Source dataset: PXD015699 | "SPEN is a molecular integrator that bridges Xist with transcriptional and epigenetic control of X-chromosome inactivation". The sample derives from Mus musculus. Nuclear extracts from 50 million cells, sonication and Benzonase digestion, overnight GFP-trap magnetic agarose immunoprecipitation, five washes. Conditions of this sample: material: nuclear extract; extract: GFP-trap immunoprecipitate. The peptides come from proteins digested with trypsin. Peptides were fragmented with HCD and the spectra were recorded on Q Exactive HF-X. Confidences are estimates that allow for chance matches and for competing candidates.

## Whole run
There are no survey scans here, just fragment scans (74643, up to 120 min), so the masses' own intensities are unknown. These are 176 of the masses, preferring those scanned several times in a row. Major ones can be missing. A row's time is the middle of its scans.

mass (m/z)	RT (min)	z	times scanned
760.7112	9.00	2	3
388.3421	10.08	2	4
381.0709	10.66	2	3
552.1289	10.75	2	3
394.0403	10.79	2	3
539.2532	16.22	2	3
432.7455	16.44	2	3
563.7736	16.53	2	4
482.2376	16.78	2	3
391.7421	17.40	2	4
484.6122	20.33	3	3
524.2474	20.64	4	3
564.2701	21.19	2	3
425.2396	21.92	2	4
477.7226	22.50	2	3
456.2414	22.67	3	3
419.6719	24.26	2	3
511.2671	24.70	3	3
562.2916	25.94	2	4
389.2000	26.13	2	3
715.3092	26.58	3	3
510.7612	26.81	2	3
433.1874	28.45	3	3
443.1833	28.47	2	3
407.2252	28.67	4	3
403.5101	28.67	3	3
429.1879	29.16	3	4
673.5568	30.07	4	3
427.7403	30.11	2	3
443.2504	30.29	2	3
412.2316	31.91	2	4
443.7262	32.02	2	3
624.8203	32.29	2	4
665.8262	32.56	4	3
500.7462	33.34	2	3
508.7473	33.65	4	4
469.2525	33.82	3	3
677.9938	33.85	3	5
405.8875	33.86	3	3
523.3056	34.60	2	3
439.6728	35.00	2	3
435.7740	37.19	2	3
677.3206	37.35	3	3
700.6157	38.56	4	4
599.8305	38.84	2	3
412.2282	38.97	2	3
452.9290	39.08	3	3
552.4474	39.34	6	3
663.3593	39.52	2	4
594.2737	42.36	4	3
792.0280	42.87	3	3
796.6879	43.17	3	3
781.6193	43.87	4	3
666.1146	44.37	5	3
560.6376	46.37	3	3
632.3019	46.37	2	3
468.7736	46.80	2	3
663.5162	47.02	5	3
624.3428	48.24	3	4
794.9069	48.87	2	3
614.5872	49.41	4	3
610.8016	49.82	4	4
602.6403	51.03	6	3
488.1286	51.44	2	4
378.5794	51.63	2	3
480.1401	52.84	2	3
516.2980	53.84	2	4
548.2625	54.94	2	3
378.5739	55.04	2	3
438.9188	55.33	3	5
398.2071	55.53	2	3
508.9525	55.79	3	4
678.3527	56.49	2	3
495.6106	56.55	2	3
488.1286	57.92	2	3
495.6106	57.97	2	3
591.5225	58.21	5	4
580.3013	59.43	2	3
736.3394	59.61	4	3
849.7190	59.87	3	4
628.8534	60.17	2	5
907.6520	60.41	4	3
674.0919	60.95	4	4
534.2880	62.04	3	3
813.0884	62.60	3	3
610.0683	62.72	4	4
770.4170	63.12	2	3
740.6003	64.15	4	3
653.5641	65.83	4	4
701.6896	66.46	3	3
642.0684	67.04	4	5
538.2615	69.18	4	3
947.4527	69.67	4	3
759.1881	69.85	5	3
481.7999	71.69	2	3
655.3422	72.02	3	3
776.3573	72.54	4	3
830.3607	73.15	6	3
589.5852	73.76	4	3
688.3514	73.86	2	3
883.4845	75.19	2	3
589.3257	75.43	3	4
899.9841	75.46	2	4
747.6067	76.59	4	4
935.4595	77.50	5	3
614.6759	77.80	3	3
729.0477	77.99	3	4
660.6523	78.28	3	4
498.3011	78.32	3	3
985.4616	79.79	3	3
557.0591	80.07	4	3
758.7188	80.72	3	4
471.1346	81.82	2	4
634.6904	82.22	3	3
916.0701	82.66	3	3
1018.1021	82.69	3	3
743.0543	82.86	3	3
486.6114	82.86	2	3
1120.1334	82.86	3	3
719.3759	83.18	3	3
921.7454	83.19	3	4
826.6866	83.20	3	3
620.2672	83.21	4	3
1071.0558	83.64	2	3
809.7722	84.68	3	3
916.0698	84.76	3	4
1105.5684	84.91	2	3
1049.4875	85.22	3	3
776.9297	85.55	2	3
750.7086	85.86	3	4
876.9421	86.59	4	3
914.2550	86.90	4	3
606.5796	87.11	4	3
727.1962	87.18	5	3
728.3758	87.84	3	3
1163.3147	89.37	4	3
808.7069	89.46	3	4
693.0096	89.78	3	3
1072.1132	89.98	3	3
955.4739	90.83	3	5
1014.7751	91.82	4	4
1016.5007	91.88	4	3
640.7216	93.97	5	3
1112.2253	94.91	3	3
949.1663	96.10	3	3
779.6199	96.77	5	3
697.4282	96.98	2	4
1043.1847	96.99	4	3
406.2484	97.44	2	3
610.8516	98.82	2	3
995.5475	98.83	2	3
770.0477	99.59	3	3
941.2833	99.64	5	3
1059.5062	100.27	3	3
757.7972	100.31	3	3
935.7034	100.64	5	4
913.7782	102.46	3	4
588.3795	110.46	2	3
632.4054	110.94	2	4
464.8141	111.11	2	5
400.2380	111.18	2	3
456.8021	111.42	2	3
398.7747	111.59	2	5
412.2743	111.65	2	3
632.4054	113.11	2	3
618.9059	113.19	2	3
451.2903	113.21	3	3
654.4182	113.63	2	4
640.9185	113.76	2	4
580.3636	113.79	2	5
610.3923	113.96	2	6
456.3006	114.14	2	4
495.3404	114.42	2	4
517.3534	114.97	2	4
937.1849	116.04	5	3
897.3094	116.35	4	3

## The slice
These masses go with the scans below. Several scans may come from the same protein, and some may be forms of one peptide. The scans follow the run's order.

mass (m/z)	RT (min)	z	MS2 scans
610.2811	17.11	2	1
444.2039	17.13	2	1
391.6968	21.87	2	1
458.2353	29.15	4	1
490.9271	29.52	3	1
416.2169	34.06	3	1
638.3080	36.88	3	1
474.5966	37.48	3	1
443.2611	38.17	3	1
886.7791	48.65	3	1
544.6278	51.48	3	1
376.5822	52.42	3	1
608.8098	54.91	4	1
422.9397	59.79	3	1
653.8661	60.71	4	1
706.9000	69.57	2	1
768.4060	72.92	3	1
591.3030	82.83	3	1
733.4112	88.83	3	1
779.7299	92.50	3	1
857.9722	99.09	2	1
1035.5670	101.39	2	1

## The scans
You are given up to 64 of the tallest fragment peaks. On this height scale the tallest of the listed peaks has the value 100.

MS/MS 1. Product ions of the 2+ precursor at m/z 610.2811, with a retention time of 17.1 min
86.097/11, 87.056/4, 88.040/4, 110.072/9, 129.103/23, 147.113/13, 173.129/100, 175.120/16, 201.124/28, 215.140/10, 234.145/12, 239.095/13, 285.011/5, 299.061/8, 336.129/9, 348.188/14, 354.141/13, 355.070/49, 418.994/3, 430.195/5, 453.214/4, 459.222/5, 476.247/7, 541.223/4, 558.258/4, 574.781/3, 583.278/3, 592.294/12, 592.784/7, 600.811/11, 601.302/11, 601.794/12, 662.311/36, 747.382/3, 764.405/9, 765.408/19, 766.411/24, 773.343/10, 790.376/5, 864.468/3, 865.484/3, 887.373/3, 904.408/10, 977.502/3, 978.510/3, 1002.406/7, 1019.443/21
Matched peaks:
m/z 86.097: L/I immonium
m/z 87.056: N immonium
m/z 88.040: D immonium
m/z 129.103: y1-H2O
m/z 147.113: y1
m/z 173.129: a2
m/z 201.124: b2
m/z 234.145: y2
m/z 348.188: y3
m/z 430.195: b4
m/z 459.222: y4-NH3
m/z 476.247: y4
m/z 541.223: b5-NH3
m/z 558.258: b5
m/z 662.311: y6
m/z 773.343: y7-NH3
m/z 790.376: y7
m/z 904.408: y8
m/z 1002.406: y9-NH3
m/z 1019.443: y9
Top hit: SLDNQGEQNSK (99%)

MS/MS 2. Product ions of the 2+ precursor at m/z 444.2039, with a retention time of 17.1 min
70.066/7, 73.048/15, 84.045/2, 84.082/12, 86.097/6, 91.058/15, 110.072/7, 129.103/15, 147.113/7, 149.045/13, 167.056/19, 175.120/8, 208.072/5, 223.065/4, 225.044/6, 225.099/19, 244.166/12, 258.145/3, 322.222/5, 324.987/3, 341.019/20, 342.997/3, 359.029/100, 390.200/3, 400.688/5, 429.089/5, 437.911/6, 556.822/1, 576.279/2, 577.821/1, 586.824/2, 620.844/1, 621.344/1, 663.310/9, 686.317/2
Matched peaks:
m/z 84.045: E-H2O immonium
m/z 84.082: K-NH3 immonium
m/z 110.072: H immonium
m/z 129.103: y1-H2O
m/z 147.113: y1
m/z 225.099: b2
m/z 258.145: y2-H2O
m/z 390.200: y3
m/z 400.688: y6++
m/z 576.279: y4
m/z 663.310: y5
Top hit: SHSWNEK (99%)

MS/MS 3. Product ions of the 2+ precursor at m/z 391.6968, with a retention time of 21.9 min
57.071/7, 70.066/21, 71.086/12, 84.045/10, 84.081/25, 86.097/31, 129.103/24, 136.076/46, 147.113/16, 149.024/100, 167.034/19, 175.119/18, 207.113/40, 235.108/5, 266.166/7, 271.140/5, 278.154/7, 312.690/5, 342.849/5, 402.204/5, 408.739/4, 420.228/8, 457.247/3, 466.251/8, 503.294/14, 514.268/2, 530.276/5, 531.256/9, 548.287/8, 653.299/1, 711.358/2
Matched peaks:
m/z 84.045: Q-NH3 immonium
m/z 84.081: K-NH3 immonium
m/z 129.103: y1-H2O
m/z 136.076: Y immonium
m/z 147.113: y1
m/z 207.113: a2
m/z 235.108: b2
m/z 271.140: QAA internal
m/z 278.154: y2
m/z 420.228: y4
m/z 531.256: y5-NH3
m/z 548.287: y5
Top hit: AYQAAMK (99%)

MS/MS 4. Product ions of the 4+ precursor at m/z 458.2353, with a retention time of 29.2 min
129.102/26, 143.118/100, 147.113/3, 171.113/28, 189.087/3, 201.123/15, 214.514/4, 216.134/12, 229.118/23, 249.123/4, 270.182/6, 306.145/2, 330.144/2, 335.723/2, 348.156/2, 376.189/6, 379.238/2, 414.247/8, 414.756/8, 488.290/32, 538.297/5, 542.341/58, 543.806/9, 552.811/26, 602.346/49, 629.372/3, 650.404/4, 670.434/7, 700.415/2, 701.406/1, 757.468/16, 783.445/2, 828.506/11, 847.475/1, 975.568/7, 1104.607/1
Matched peaks:
m/z 129.102: y1-H2O
m/z 147.113: y1
m/z 189.087: b2
m/z 335.723: b6++
m/z 376.189: y3
m/z 670.434: b6
Top hit: TSLVLRYCENKFNDK (90%)

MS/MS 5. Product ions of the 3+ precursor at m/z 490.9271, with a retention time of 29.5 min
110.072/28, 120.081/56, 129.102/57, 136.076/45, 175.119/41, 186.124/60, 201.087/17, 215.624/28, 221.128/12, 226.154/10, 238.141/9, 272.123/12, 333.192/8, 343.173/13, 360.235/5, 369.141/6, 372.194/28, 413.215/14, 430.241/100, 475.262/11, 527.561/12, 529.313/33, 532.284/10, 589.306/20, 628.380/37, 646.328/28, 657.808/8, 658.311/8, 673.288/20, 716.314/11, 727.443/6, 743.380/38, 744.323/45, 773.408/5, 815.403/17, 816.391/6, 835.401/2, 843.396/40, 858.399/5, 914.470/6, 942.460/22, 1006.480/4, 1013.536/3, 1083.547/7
Matched peaks:
m/z 175.119: y1
m/z 215.624: y4++
m/z 333.192: y3
m/z 372.194: a3
m/z 413.215: y4-NH3
m/z 430.241: y4
m/z 529.313: y5
m/z 589.306: b12-H2O++
m/z 628.380: y6
m/z 673.288: b6
m/z 727.443: y7
m/z 744.323: b7
m/z 815.403: a8
m/z 843.396: b8
m/z 914.470: a9
m/z 942.460: b9
Top hit: RNEESGAVVVPGTR (99%)
Probably co-isolated: NVAEALGHSPKDPGGGGGSVR (4+, m/z 491.25): y5 475.262, y6 532.284, y8 646.328, y9 743.380, y12 1083.547

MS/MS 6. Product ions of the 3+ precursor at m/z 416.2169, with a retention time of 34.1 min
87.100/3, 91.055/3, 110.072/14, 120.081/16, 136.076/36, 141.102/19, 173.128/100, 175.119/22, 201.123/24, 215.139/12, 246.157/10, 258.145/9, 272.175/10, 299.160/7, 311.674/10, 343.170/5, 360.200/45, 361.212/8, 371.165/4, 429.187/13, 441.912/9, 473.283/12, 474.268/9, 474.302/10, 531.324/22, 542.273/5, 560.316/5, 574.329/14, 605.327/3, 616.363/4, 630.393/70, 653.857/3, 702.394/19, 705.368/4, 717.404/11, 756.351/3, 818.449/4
Matched peaks:
m/z 110.072: H immonium
m/z 136.076: Y immonium
m/z 175.119: y1
m/z 246.157: y2
m/z 343.170: y3-NH3
m/z 360.200: y3
m/z 429.187: b3
m/z 473.283: y4
m/z 542.273: b4
m/z 574.329: y5
m/z 705.368: y6
m/z 756.351: b6-H2O
m/z 818.449: y7
Top hit: YQHLMTINAR (99%)

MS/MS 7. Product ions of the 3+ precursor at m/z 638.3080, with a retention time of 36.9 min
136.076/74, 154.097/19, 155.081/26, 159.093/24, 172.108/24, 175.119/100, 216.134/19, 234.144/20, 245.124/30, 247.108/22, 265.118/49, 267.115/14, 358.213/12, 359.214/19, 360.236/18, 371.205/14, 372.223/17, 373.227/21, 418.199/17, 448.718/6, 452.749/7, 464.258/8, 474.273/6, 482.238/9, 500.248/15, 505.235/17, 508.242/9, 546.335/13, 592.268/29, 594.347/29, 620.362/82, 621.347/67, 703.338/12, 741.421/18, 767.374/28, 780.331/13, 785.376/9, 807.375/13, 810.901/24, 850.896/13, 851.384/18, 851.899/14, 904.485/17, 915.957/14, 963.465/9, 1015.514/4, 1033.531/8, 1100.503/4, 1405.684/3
Matched peaks:
m/z 136.076: Y immonium
m/z 159.093: W immonium
m/z 216.134: y2-H2O
m/z 234.144: y2
m/z 265.118: a2
m/z 371.205: y3
m/z 452.749: y7++
m/z 482.238: y4-H2O
m/z 500.248: y4
m/z 508.242: b4
m/z 703.338: y11++
m/z 741.421: y6
m/z 767.374: y12++
m/z 810.901: y13++
m/z 904.485: y7
m/z 1015.514: y8-H2O
m/z 1033.531: y8
m/z 1405.684: y11
Top hit: EYSKEGWEYLKEHSK (99%)

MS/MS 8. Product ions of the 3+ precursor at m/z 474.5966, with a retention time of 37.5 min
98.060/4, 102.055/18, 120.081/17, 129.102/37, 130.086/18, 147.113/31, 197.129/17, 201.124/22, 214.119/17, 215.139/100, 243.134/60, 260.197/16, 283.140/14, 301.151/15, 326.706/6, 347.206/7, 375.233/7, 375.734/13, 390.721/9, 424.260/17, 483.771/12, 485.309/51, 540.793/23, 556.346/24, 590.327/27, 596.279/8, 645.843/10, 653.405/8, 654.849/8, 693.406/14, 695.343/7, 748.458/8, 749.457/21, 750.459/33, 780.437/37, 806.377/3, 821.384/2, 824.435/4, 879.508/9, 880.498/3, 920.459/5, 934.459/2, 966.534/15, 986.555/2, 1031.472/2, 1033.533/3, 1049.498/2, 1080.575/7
Matched peaks:
m/z 102.055: E immonium
m/z 129.102: y1-H2O
m/z 130.086: y1-NH3
m/z 147.113: y1
m/z 214.119: VN internal
m/z 215.139: a2
m/z 243.134: b2
m/z 260.197: y2
m/z 283.140: VNS-H2O internal
m/z 301.151: VNS internal
m/z 347.206: y6++
m/z 390.721: y7++
m/z 483.771: y9++
m/z 485.309: y4
m/z 540.793: y10++
m/z 556.346: y5
m/z 590.327: y11++
m/z 645.843: y12-H2O++
m/z 654.849: y12++
m/z 693.406: y6
m/z 780.437: y7
m/z 879.508: y8
m/z 966.534: y9
m/z 1080.575: y10
Top hit: LEVNSVSHAPQLK (99%)

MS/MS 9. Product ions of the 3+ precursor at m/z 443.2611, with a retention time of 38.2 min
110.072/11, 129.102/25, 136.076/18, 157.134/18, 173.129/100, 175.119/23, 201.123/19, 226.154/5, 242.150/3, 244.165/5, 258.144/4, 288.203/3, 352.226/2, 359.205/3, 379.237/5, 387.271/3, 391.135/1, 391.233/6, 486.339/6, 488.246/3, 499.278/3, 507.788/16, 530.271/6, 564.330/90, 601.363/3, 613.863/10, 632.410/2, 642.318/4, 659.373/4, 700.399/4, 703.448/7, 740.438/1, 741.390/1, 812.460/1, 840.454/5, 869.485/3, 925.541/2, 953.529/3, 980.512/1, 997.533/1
Matched peaks:
m/z 173.129: a2
m/z 175.119: y1
m/z 201.123: b2
m/z 242.150: IQ internal
m/z 288.203: y2
m/z 379.237: y6++
m/z 387.271: y3
m/z 486.339: y4
m/z 499.278: y8-NH3++
m/z 507.788: y8++
m/z 564.330: y9++
m/z 601.363: y5
m/z 613.863: y10++
m/z 740.438: y6-NH3
m/z 869.485: y7-NH3
m/z 997.533: y8-NH3
Top hit: TVIQERDVVIR (99%)

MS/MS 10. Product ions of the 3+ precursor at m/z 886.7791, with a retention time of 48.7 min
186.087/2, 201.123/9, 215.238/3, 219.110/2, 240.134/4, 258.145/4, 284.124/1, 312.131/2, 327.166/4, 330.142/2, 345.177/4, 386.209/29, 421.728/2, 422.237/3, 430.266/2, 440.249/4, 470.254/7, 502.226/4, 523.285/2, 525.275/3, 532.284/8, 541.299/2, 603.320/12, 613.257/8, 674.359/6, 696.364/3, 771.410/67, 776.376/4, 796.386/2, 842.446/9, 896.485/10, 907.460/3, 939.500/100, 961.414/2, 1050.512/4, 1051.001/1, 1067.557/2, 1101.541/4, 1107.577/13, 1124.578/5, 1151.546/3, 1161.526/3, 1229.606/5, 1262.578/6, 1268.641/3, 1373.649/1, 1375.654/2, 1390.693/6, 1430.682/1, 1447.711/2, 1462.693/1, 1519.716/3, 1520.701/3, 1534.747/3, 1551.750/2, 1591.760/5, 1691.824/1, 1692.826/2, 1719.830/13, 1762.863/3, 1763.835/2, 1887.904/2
Matched peaks:
m/z 186.087: GQ internal
m/z 201.123: b2
m/z 240.134: b3-H2O
m/z 258.145: b3
m/z 284.124: PGE internal
m/z 327.166: b4-H2O
m/z 330.142: GSGQ internal
m/z 345.177: b4
m/z 386.209: y8++
m/z 421.728: y9++
m/z 440.249: b5-H2O
m/z 470.254: y10++
m/z 525.275: y11-H2O++
m/z 532.284: y5
m/z 541.299: b6-H2O
m/z 603.320: y6
m/z 674.359: y7
m/z 771.410: y8
m/z 776.376: y17++
m/z 796.386: b17++
m/z 842.446: y9
m/z 896.485: b9
m/z 939.500: y10
m/z 1050.512: y22++
m/z 1067.557: y11
m/z 1107.577: b11
m/z 1124.578: y12
m/z 1229.606: y26++
m/z 1268.641: y14
m/z 1390.693: b14
m/z 1430.682: b15-NH3
m/z 1447.711: b15
m/z 1534.747: b16
m/z 1551.750: y17
m/z 1591.760: b17
m/z 1691.824: a18
m/z 1692.826: a18 M+1
m/z 1719.830: b18
m/z 1887.904: b20
Top hit: SLGSLTSLHPNPGEGSGQPAPAAGTQAR (99%)

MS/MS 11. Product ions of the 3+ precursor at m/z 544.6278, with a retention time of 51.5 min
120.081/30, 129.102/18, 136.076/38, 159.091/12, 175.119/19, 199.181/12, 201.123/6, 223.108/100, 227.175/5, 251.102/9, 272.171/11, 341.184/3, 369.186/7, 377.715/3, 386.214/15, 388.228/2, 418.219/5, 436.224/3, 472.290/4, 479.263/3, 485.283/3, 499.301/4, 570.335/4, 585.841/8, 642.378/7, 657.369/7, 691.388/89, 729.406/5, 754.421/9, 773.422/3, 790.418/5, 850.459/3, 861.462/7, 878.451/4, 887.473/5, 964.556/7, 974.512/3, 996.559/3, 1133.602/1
Matched peaks:
m/z 120.081: F immonium
m/z 136.076: Y immonium
m/z 175.119: y1
m/z 223.108: a2
m/z 251.102: b2
m/z 369.186: y3-NH3
m/z 377.715: y7++
m/z 386.214: y3
m/z 418.219: GGFR internal
m/z 499.301: y4
m/z 570.335: y5
m/z 657.369: y6
m/z 691.388: y13++
m/z 754.421: y7
m/z 850.459: a8
m/z 878.451: b8
m/z 964.556: y9
Top hit: SYGGFRPLPSALPNR (99%)

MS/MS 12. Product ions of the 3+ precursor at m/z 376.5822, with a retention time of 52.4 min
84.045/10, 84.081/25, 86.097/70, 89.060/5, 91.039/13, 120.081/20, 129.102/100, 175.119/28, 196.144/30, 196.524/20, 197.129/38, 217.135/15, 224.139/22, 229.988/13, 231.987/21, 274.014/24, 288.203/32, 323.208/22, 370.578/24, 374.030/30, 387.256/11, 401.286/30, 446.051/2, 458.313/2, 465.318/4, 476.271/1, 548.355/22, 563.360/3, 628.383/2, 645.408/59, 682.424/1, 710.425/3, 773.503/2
Matched peaks:
m/z 84.045: Q-NH3 immonium
m/z 84.081: K-NH3 immonium
m/z 86.097: L/I immonium
m/z 120.081: F immonium
m/z 175.119: y1
m/z 224.139: b2-H2O
m/z 288.203: y2
m/z 323.208: y5++
m/z 370.578: prec-H2O+++
m/z 387.256: y6++
m/z 401.286: y3
m/z 465.318: b4-H2O
m/z 548.355: y4
m/z 563.360: b5-NH3
m/z 628.383: y5-NH3
m/z 645.408: y5
m/z 710.425: b6-NH3
m/z 773.503: y6
Top hit: QIIKPFILR (99%)

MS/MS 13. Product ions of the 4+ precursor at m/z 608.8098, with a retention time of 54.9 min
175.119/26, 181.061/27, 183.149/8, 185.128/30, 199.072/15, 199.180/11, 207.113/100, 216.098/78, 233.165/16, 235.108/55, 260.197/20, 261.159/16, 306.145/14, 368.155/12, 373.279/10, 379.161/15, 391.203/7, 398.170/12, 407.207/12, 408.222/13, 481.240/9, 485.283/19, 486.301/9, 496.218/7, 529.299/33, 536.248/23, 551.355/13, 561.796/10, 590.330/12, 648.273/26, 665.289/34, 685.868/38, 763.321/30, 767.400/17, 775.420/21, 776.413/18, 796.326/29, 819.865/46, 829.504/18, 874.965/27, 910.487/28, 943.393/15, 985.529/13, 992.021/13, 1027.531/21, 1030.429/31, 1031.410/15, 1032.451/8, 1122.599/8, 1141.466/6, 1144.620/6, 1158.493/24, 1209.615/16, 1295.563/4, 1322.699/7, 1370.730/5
Matched peaks:
m/z 199.072: b2-NH3
m/z 216.098: b2
m/z 260.197: y2
m/z 306.145: AYA internal
m/z 373.279: y3
m/z 379.161: b3
m/z 398.170: YAY internal
m/z 561.796: y10++
m/z 775.420: y14++
m/z 874.965: y16++
m/z 910.487: y17++
m/z 985.529: y9
m/z 992.021: y18++
m/z 1027.531: y19++
m/z 1122.599: y10
m/z 1209.615: y11
m/z 1322.699: y12
Top hit: SQYAYAAQNLLSHDSHSSVILK (99%)

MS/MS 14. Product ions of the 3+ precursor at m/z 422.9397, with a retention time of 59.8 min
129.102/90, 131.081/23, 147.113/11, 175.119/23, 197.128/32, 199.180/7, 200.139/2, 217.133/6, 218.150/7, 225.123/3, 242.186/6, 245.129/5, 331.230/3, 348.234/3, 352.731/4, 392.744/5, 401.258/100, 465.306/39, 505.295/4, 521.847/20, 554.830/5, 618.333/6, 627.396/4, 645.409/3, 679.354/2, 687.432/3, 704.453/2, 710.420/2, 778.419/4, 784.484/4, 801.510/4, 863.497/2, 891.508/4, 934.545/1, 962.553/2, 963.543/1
Matched peaks:
m/z 175.119: y1
m/z 197.128: a2
m/z 217.133: PF-CO internal
m/z 225.123: b2
m/z 242.186: IK internal
m/z 245.129: PF internal
m/z 348.234: y8+++
m/z 352.731: y5++
m/z 392.744: y6-NH3++
m/z 401.258: y6++
m/z 465.306: y7++
m/z 521.847: y8++
m/z 627.396: PFILR internal
m/z 687.432: y5-NH3
m/z 704.453: y5
m/z 710.420: b6
m/z 784.484: y6-NH3
m/z 801.510: y6
Top hit: (-17.03)-QIIKPFILRR (99%)

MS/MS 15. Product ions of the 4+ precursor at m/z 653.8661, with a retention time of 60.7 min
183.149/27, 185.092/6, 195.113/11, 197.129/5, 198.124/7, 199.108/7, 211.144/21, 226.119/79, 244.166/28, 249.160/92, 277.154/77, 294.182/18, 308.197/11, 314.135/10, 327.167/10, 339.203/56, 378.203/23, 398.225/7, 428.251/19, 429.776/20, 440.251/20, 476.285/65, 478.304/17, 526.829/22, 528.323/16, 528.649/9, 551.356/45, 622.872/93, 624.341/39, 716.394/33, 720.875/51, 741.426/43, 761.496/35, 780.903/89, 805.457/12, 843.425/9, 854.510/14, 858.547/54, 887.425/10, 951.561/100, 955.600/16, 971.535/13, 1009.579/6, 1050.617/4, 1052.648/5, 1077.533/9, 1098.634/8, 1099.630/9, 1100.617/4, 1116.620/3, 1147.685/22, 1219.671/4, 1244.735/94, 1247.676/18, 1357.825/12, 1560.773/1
Matched peaks:
m/z 244.166: y2
m/z 308.197: PPL internal
m/z 314.135: PSE internal
m/z 429.776: y8++
m/z 478.304: y9++
m/z 526.829: y10++
m/z 551.356: y5
m/z 624.341: b12++
m/z 716.394: b14++
m/z 761.496: y7
m/z 780.903: b15++
m/z 843.425: b8
m/z 858.547: y8
m/z 955.600: y9
m/z 1052.648: y10
m/z 1247.676: b12
Top hit: SGTTDKPRPPPLPSEPPPPLPPLPK (90%)
Probably co-isolated: YLTPQLPPVPIISEHKK (3+, m/z 654.05): b2 277.154, b3 378.203, y6 741.426, y7 854.510, y8 951.561, b9 1009.579, y10 1147.685, y11 1244.735, y12 1357.825

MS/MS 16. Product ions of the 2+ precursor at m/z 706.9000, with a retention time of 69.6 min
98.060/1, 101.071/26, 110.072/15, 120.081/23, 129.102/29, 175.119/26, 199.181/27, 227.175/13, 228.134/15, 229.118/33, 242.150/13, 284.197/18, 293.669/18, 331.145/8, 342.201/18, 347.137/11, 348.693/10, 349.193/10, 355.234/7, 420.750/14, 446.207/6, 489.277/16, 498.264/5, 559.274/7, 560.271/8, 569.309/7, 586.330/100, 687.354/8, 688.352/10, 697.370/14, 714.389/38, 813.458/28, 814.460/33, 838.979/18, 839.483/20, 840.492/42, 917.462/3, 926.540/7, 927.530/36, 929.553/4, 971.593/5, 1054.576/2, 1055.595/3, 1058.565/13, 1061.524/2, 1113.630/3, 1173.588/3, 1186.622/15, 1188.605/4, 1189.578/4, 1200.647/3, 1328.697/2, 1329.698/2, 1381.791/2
Matched peaks:
m/z 175.119: y1
m/z 199.181: a2
m/z 227.175: b2
m/z 242.150: LGA internal
m/z 284.197: b3
m/z 347.137: GAMS internal
m/z 355.234: b4
m/z 420.750: y8++
m/z 840.492: y8
m/z 927.530: y9
m/z 1058.565: y10
m/z 1186.622: y12
Top hit: LLGAMSPPSLGTLR (90%)

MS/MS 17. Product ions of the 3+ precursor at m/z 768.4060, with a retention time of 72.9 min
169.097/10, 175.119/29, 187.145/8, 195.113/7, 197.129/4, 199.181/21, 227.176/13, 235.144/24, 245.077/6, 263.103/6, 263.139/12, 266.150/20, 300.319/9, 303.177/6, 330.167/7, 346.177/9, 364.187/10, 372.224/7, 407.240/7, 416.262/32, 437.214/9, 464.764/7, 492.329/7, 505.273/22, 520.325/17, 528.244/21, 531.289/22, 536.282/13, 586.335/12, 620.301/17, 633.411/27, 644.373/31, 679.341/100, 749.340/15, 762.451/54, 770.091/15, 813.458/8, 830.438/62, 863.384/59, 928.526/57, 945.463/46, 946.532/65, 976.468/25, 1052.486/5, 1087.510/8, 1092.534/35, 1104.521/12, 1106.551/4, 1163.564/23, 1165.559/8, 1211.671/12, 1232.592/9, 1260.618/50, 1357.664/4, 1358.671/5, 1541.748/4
Matched peaks:
m/z 169.097: PA internal
m/z 175.119: y1
m/z 195.113: PP internal
m/z 199.181: a2
m/z 227.176: b2
m/z 263.103: FD internal
m/z 266.150: y4++
m/z 303.177: y2
m/z 407.240: LVGH internal
m/z 416.262: y3
m/z 437.214: GHLE internal
m/z 464.764: b9-H2O++
m/z 492.329: a5
m/z 520.325: b5
m/z 528.244: PPAFD internal
m/z 531.289: y4
m/z 633.411: b6
m/z 644.373: y5
m/z 679.341: y12++
m/z 762.451: b7
m/z 830.438: y7
m/z 928.526: b9-H2O
m/z 945.463: y8
m/z 946.532: b9
m/z 1092.534: y9
m/z 1163.564: y10
m/z 1211.671: b12
m/z 1260.618: y11
m/z 1357.664: y12
m/z 1358.671: y12 M+1
m/z 1541.748: y14
Top hit: ILVGHLEPSPPAFDGELDLQR (99%)

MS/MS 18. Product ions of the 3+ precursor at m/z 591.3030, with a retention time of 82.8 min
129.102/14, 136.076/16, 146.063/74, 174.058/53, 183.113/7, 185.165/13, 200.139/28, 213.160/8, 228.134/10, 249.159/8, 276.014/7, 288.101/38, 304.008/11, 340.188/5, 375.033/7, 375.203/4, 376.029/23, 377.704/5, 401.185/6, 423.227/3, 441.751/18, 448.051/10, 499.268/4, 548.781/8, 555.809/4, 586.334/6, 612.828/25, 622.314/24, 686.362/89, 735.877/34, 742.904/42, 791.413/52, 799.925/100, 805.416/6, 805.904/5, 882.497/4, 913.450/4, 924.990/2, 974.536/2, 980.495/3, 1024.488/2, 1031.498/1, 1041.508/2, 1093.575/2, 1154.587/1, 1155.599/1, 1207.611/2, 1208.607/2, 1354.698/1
Matched peaks:
m/z 129.102: y1-H2O
m/z 146.063: a1
m/z 174.058: b1
m/z 200.139: NL-CO internal
m/z 228.134: NL internal
m/z 288.101: b2
m/z 375.203: NLF internal
m/z 401.185: b3
m/z 423.227: y3
m/z 441.751: y6++
m/z 499.268: y7++
m/z 555.809: y8++
m/z 612.828: y9++
m/z 686.362: y10++
m/z 742.904: y11++
m/z 791.413: y12-NH3++
m/z 799.925: y12++
m/z 882.497: y6
m/z 980.495: y7-NH3
m/z 1093.575: y8-NH3
m/z 1354.698: y10-NH3
Top hit: (+42.01)-MNLFNLDRFRFEK (99%)

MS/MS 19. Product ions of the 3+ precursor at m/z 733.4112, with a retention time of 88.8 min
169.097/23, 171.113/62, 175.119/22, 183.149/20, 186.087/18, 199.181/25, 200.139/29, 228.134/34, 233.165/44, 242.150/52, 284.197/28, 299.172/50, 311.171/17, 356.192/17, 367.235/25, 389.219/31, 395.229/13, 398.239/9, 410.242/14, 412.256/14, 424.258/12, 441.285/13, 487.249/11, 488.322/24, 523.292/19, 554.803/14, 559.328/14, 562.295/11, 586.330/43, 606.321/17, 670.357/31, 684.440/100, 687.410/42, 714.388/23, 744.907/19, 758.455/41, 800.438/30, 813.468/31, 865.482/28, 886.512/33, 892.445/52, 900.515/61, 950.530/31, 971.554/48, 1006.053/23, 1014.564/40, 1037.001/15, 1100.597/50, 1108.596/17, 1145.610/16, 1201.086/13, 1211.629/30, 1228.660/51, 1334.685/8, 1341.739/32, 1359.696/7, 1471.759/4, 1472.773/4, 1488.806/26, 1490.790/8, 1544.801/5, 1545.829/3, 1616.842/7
Matched peaks:
m/z 171.113: b2
m/z 186.087: QG internal
m/z 242.150: IQ internal
m/z 284.197: GLL internal
m/z 299.172: b3
m/z 311.171: PVN internal
m/z 356.192: b4
m/z 389.219: LQF internal
m/z 398.239: y7-H2O++
m/z 410.242: PVNV internal
m/z 412.256: IQGL internal
m/z 441.285: VNVK internal
m/z 488.322: y4
m/z 606.321: y11-NH3++
m/z 684.440: y6
m/z 744.907: y13++
m/z 865.482: y15++
m/z 900.515: y8
m/z 950.530: y17++
m/z 971.554: y9
m/z 1006.053: y18-NH3++
m/z 1014.564: y18++
m/z 1100.597: y10
m/z 1211.629: y11-NH3
m/z 1228.660: y11
m/z 1341.739: y12
m/z 1488.806: y13
Top hit: GIQGLLQFIQEASEPVNVKK (99%)

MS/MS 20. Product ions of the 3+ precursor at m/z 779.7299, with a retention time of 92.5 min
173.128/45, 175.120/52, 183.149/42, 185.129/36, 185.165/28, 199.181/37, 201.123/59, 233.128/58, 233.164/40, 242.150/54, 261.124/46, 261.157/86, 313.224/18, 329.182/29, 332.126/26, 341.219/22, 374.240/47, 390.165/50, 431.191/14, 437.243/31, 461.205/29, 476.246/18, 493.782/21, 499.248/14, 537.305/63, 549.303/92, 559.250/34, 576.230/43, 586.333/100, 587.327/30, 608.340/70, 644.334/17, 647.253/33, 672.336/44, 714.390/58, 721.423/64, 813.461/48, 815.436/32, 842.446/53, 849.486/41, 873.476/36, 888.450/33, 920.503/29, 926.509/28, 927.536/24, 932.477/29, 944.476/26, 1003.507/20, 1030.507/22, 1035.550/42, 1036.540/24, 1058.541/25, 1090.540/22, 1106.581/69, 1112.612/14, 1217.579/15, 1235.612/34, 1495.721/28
Matched peaks:
m/z 185.129: b2
m/z 242.150: b3
m/z 261.157: y2
m/z 313.224: a4
m/z 332.126: DCL internal
m/z 341.219: b4
m/z 374.240: y3
m/z 390.165: PYE internal
m/z 461.205: APYE internal
m/z 537.305: y4
m/z 559.250: b6
m/z 576.230: PYEAD internal
m/z 608.340: y5
m/z 672.336: b7
m/z 721.423: y6
m/z 842.446: b9
m/z 849.486: y7
m/z 920.503: y8
m/z 932.477: y17-H2O++
m/z 1035.550: y9
m/z 1106.581: y10
m/z 1235.612: y11
m/z 1495.721: y13
Top hit: ALGVDCLVAPYEADAQLAYLNK (99%)

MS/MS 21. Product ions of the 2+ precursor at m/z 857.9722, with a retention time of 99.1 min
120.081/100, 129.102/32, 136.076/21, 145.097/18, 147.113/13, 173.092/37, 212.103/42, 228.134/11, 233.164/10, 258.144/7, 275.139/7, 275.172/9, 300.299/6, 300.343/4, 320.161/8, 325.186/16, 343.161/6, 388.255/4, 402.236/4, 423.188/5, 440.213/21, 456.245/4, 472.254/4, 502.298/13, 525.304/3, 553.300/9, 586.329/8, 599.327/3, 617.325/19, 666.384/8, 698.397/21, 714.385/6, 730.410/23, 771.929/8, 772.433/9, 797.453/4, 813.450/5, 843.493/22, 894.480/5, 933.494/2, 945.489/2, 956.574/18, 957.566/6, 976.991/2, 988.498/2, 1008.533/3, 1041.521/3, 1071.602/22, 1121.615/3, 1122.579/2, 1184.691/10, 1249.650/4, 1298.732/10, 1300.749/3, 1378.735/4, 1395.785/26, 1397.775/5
Matched peaks:
m/z 120.081: F immonium
m/z 129.102: y1-H2O
m/z 145.097: a2
m/z 147.113: y1
m/z 173.092: b2
m/z 212.103: PN internal
m/z 228.134: NL internal
m/z 258.144: y2-NH3
m/z 275.172: y2
m/z 320.161: b3
m/z 325.186: PNL internal
m/z 343.161: NLD internal
m/z 388.255: y3
m/z 440.213: PNLD internal
m/z 456.245: NLDL internal
m/z 472.254: FPNL internal
m/z 502.298: y4
m/z 553.300: PNLDL internal
m/z 617.325: y5
m/z 666.384: PNLDLL internal
m/z 698.397: y12++
m/z 730.410: y6
m/z 771.929: y13++
m/z 772.433: y13++ M+1
m/z 843.493: y7
m/z 956.574: y8
m/z 1071.602: y9
m/z 1184.691: y10
m/z 1298.732: y11
m/z 1395.785: y12
Top hit: TAFPNLDLLLDNLQK (99%)

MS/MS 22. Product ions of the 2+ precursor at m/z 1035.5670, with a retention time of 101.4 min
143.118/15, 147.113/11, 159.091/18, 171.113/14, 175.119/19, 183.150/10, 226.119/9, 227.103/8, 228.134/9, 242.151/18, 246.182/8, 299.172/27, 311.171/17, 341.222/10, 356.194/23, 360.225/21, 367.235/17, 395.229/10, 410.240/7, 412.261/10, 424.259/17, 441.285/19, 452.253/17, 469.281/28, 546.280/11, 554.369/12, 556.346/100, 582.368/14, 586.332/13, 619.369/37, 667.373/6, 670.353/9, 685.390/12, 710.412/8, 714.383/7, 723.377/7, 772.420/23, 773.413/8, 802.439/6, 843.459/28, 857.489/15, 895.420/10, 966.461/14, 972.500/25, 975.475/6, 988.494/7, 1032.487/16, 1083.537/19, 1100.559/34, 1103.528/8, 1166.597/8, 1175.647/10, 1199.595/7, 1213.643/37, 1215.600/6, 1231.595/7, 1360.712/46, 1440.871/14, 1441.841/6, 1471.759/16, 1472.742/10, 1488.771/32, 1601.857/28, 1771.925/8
Relative to scan 19, the neutral mass is about 128.09 Da lighter. Recurring here: scan 19's b2, b3 and b4. Shifted by that mass: that scan's y4 to 360.225 (y3 here), y6 to 556.346 (y5 here), y8 to 772.420 (y7 here), y9 to 843.459 (y8 here), y10 to 972.500 (y9 here).
Matched peaks:
m/z 143.118: a2
m/z 147.113: y1
m/z 171.113: b2
m/z 227.103: EP internal
m/z 242.151: IQ internal
m/z 246.182: y2
m/z 299.172: b3
m/z 311.171: PVN internal
m/z 356.194: b4
m/z 360.225: y3
m/z 410.240: PVNV internal
m/z 441.285: y4-H2O
m/z 452.253: b5-NH3
m/z 469.281: b5
m/z 556.346: y5
m/z 667.373: y6-H2O
m/z 685.390: y6
m/z 772.420: y7
m/z 843.459: y8
m/z 857.489: b8
m/z 972.500: y9
m/z 1083.537: y10-NH3
m/z 1100.559: y10
m/z 1213.643: y11
m/z 1360.712: y12
m/z 1488.771: y13
m/z 1601.857: y14
Top hit: GIQGLLQFIQEASEPVNVK (99%)

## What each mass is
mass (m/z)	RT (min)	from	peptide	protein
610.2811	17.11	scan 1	SLDNQGEQNSK	Exo1
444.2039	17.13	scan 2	SHSWNEK	Exo1
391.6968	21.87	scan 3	AYQAAMK	Ccnt1
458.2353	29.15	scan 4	TSLVLRYCENKFNDK	Rab21
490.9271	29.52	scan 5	RNEESGAVVVPGTR	Exo1
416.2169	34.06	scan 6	YQHLMTINAR	Smarcad1
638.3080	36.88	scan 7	EYSKEGWEYLKEHSK	Micos13
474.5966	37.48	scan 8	LEVNSVSHAPQLK	Exo1
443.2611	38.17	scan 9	TVIQERDVVIR	Smarcad1
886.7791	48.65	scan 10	SLGSLTSLHPNPGEGSGQPAPAAGTQAR	Znf219
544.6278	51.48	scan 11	SYGGFRPLPSALPNR	Znf219
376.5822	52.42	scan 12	QIIKPFILR	Smarcad1
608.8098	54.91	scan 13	SQYAYAAQNLLSHDSHSSVILK	Ccnt1
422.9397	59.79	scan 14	(-17.03)-QIIKPFILRR	Smarcad1
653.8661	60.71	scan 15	SGTTDKPRPPPLPSEPPPPLPPLPK	Ccnt1
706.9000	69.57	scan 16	LLGAMSPPSLGTLR	Exo1
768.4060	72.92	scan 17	ILVGHLEPSPPAFDGELDLQR	Znf219
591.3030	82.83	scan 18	(+42.01)-MNLFNLDRFRFEK	Smarcad1
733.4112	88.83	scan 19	GIQGLLQFIQEASEPVNVKK	Exo1
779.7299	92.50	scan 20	ALGVDCLVAPYEADAQLAYLNK	Exo1
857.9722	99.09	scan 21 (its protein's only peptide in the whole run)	TAFPNLDLLLDNLQK	Zbtb40 (rests on one peptide)
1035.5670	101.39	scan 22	GIQGLLQFIQEASEPVNVK	Exo1

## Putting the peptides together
- Scans 1, 2, 5, 8, 16, 19, 20 and 22: 8 peptides of Exonuclease 1 (Exo1, Q9QZ11). These scans cover residues 2-21, 139-160, 352-358, 378-390, 488-501, 584-597 and 702-712 of its 837 residues.
- Scans 3, 13 and 15: 3 peptides of Cyclin-T1 (Ccnt1, Q9QWV9). These scans cover residues 260-266, 416-437 and 700-724 of its 724 residues.
- Scans 6, 9, 12, 14 and 18: 5 peptides of SWI/SNF-related matrix-associated actin-dependent regulator of chromatin subfamily A containing DEAD/H box 1 (Smarcad1, Q04692). These scans cover residues 1-13, 442-452, 636-645 and 708-717 of its 1021 residues.
- Scans 10, 11 and 17: 3 peptides of Zinc finger protein 219 (Znf219, Q6IQX8). These scans cover residues 8-28, 406-420 and 448-475 of its 726 residues.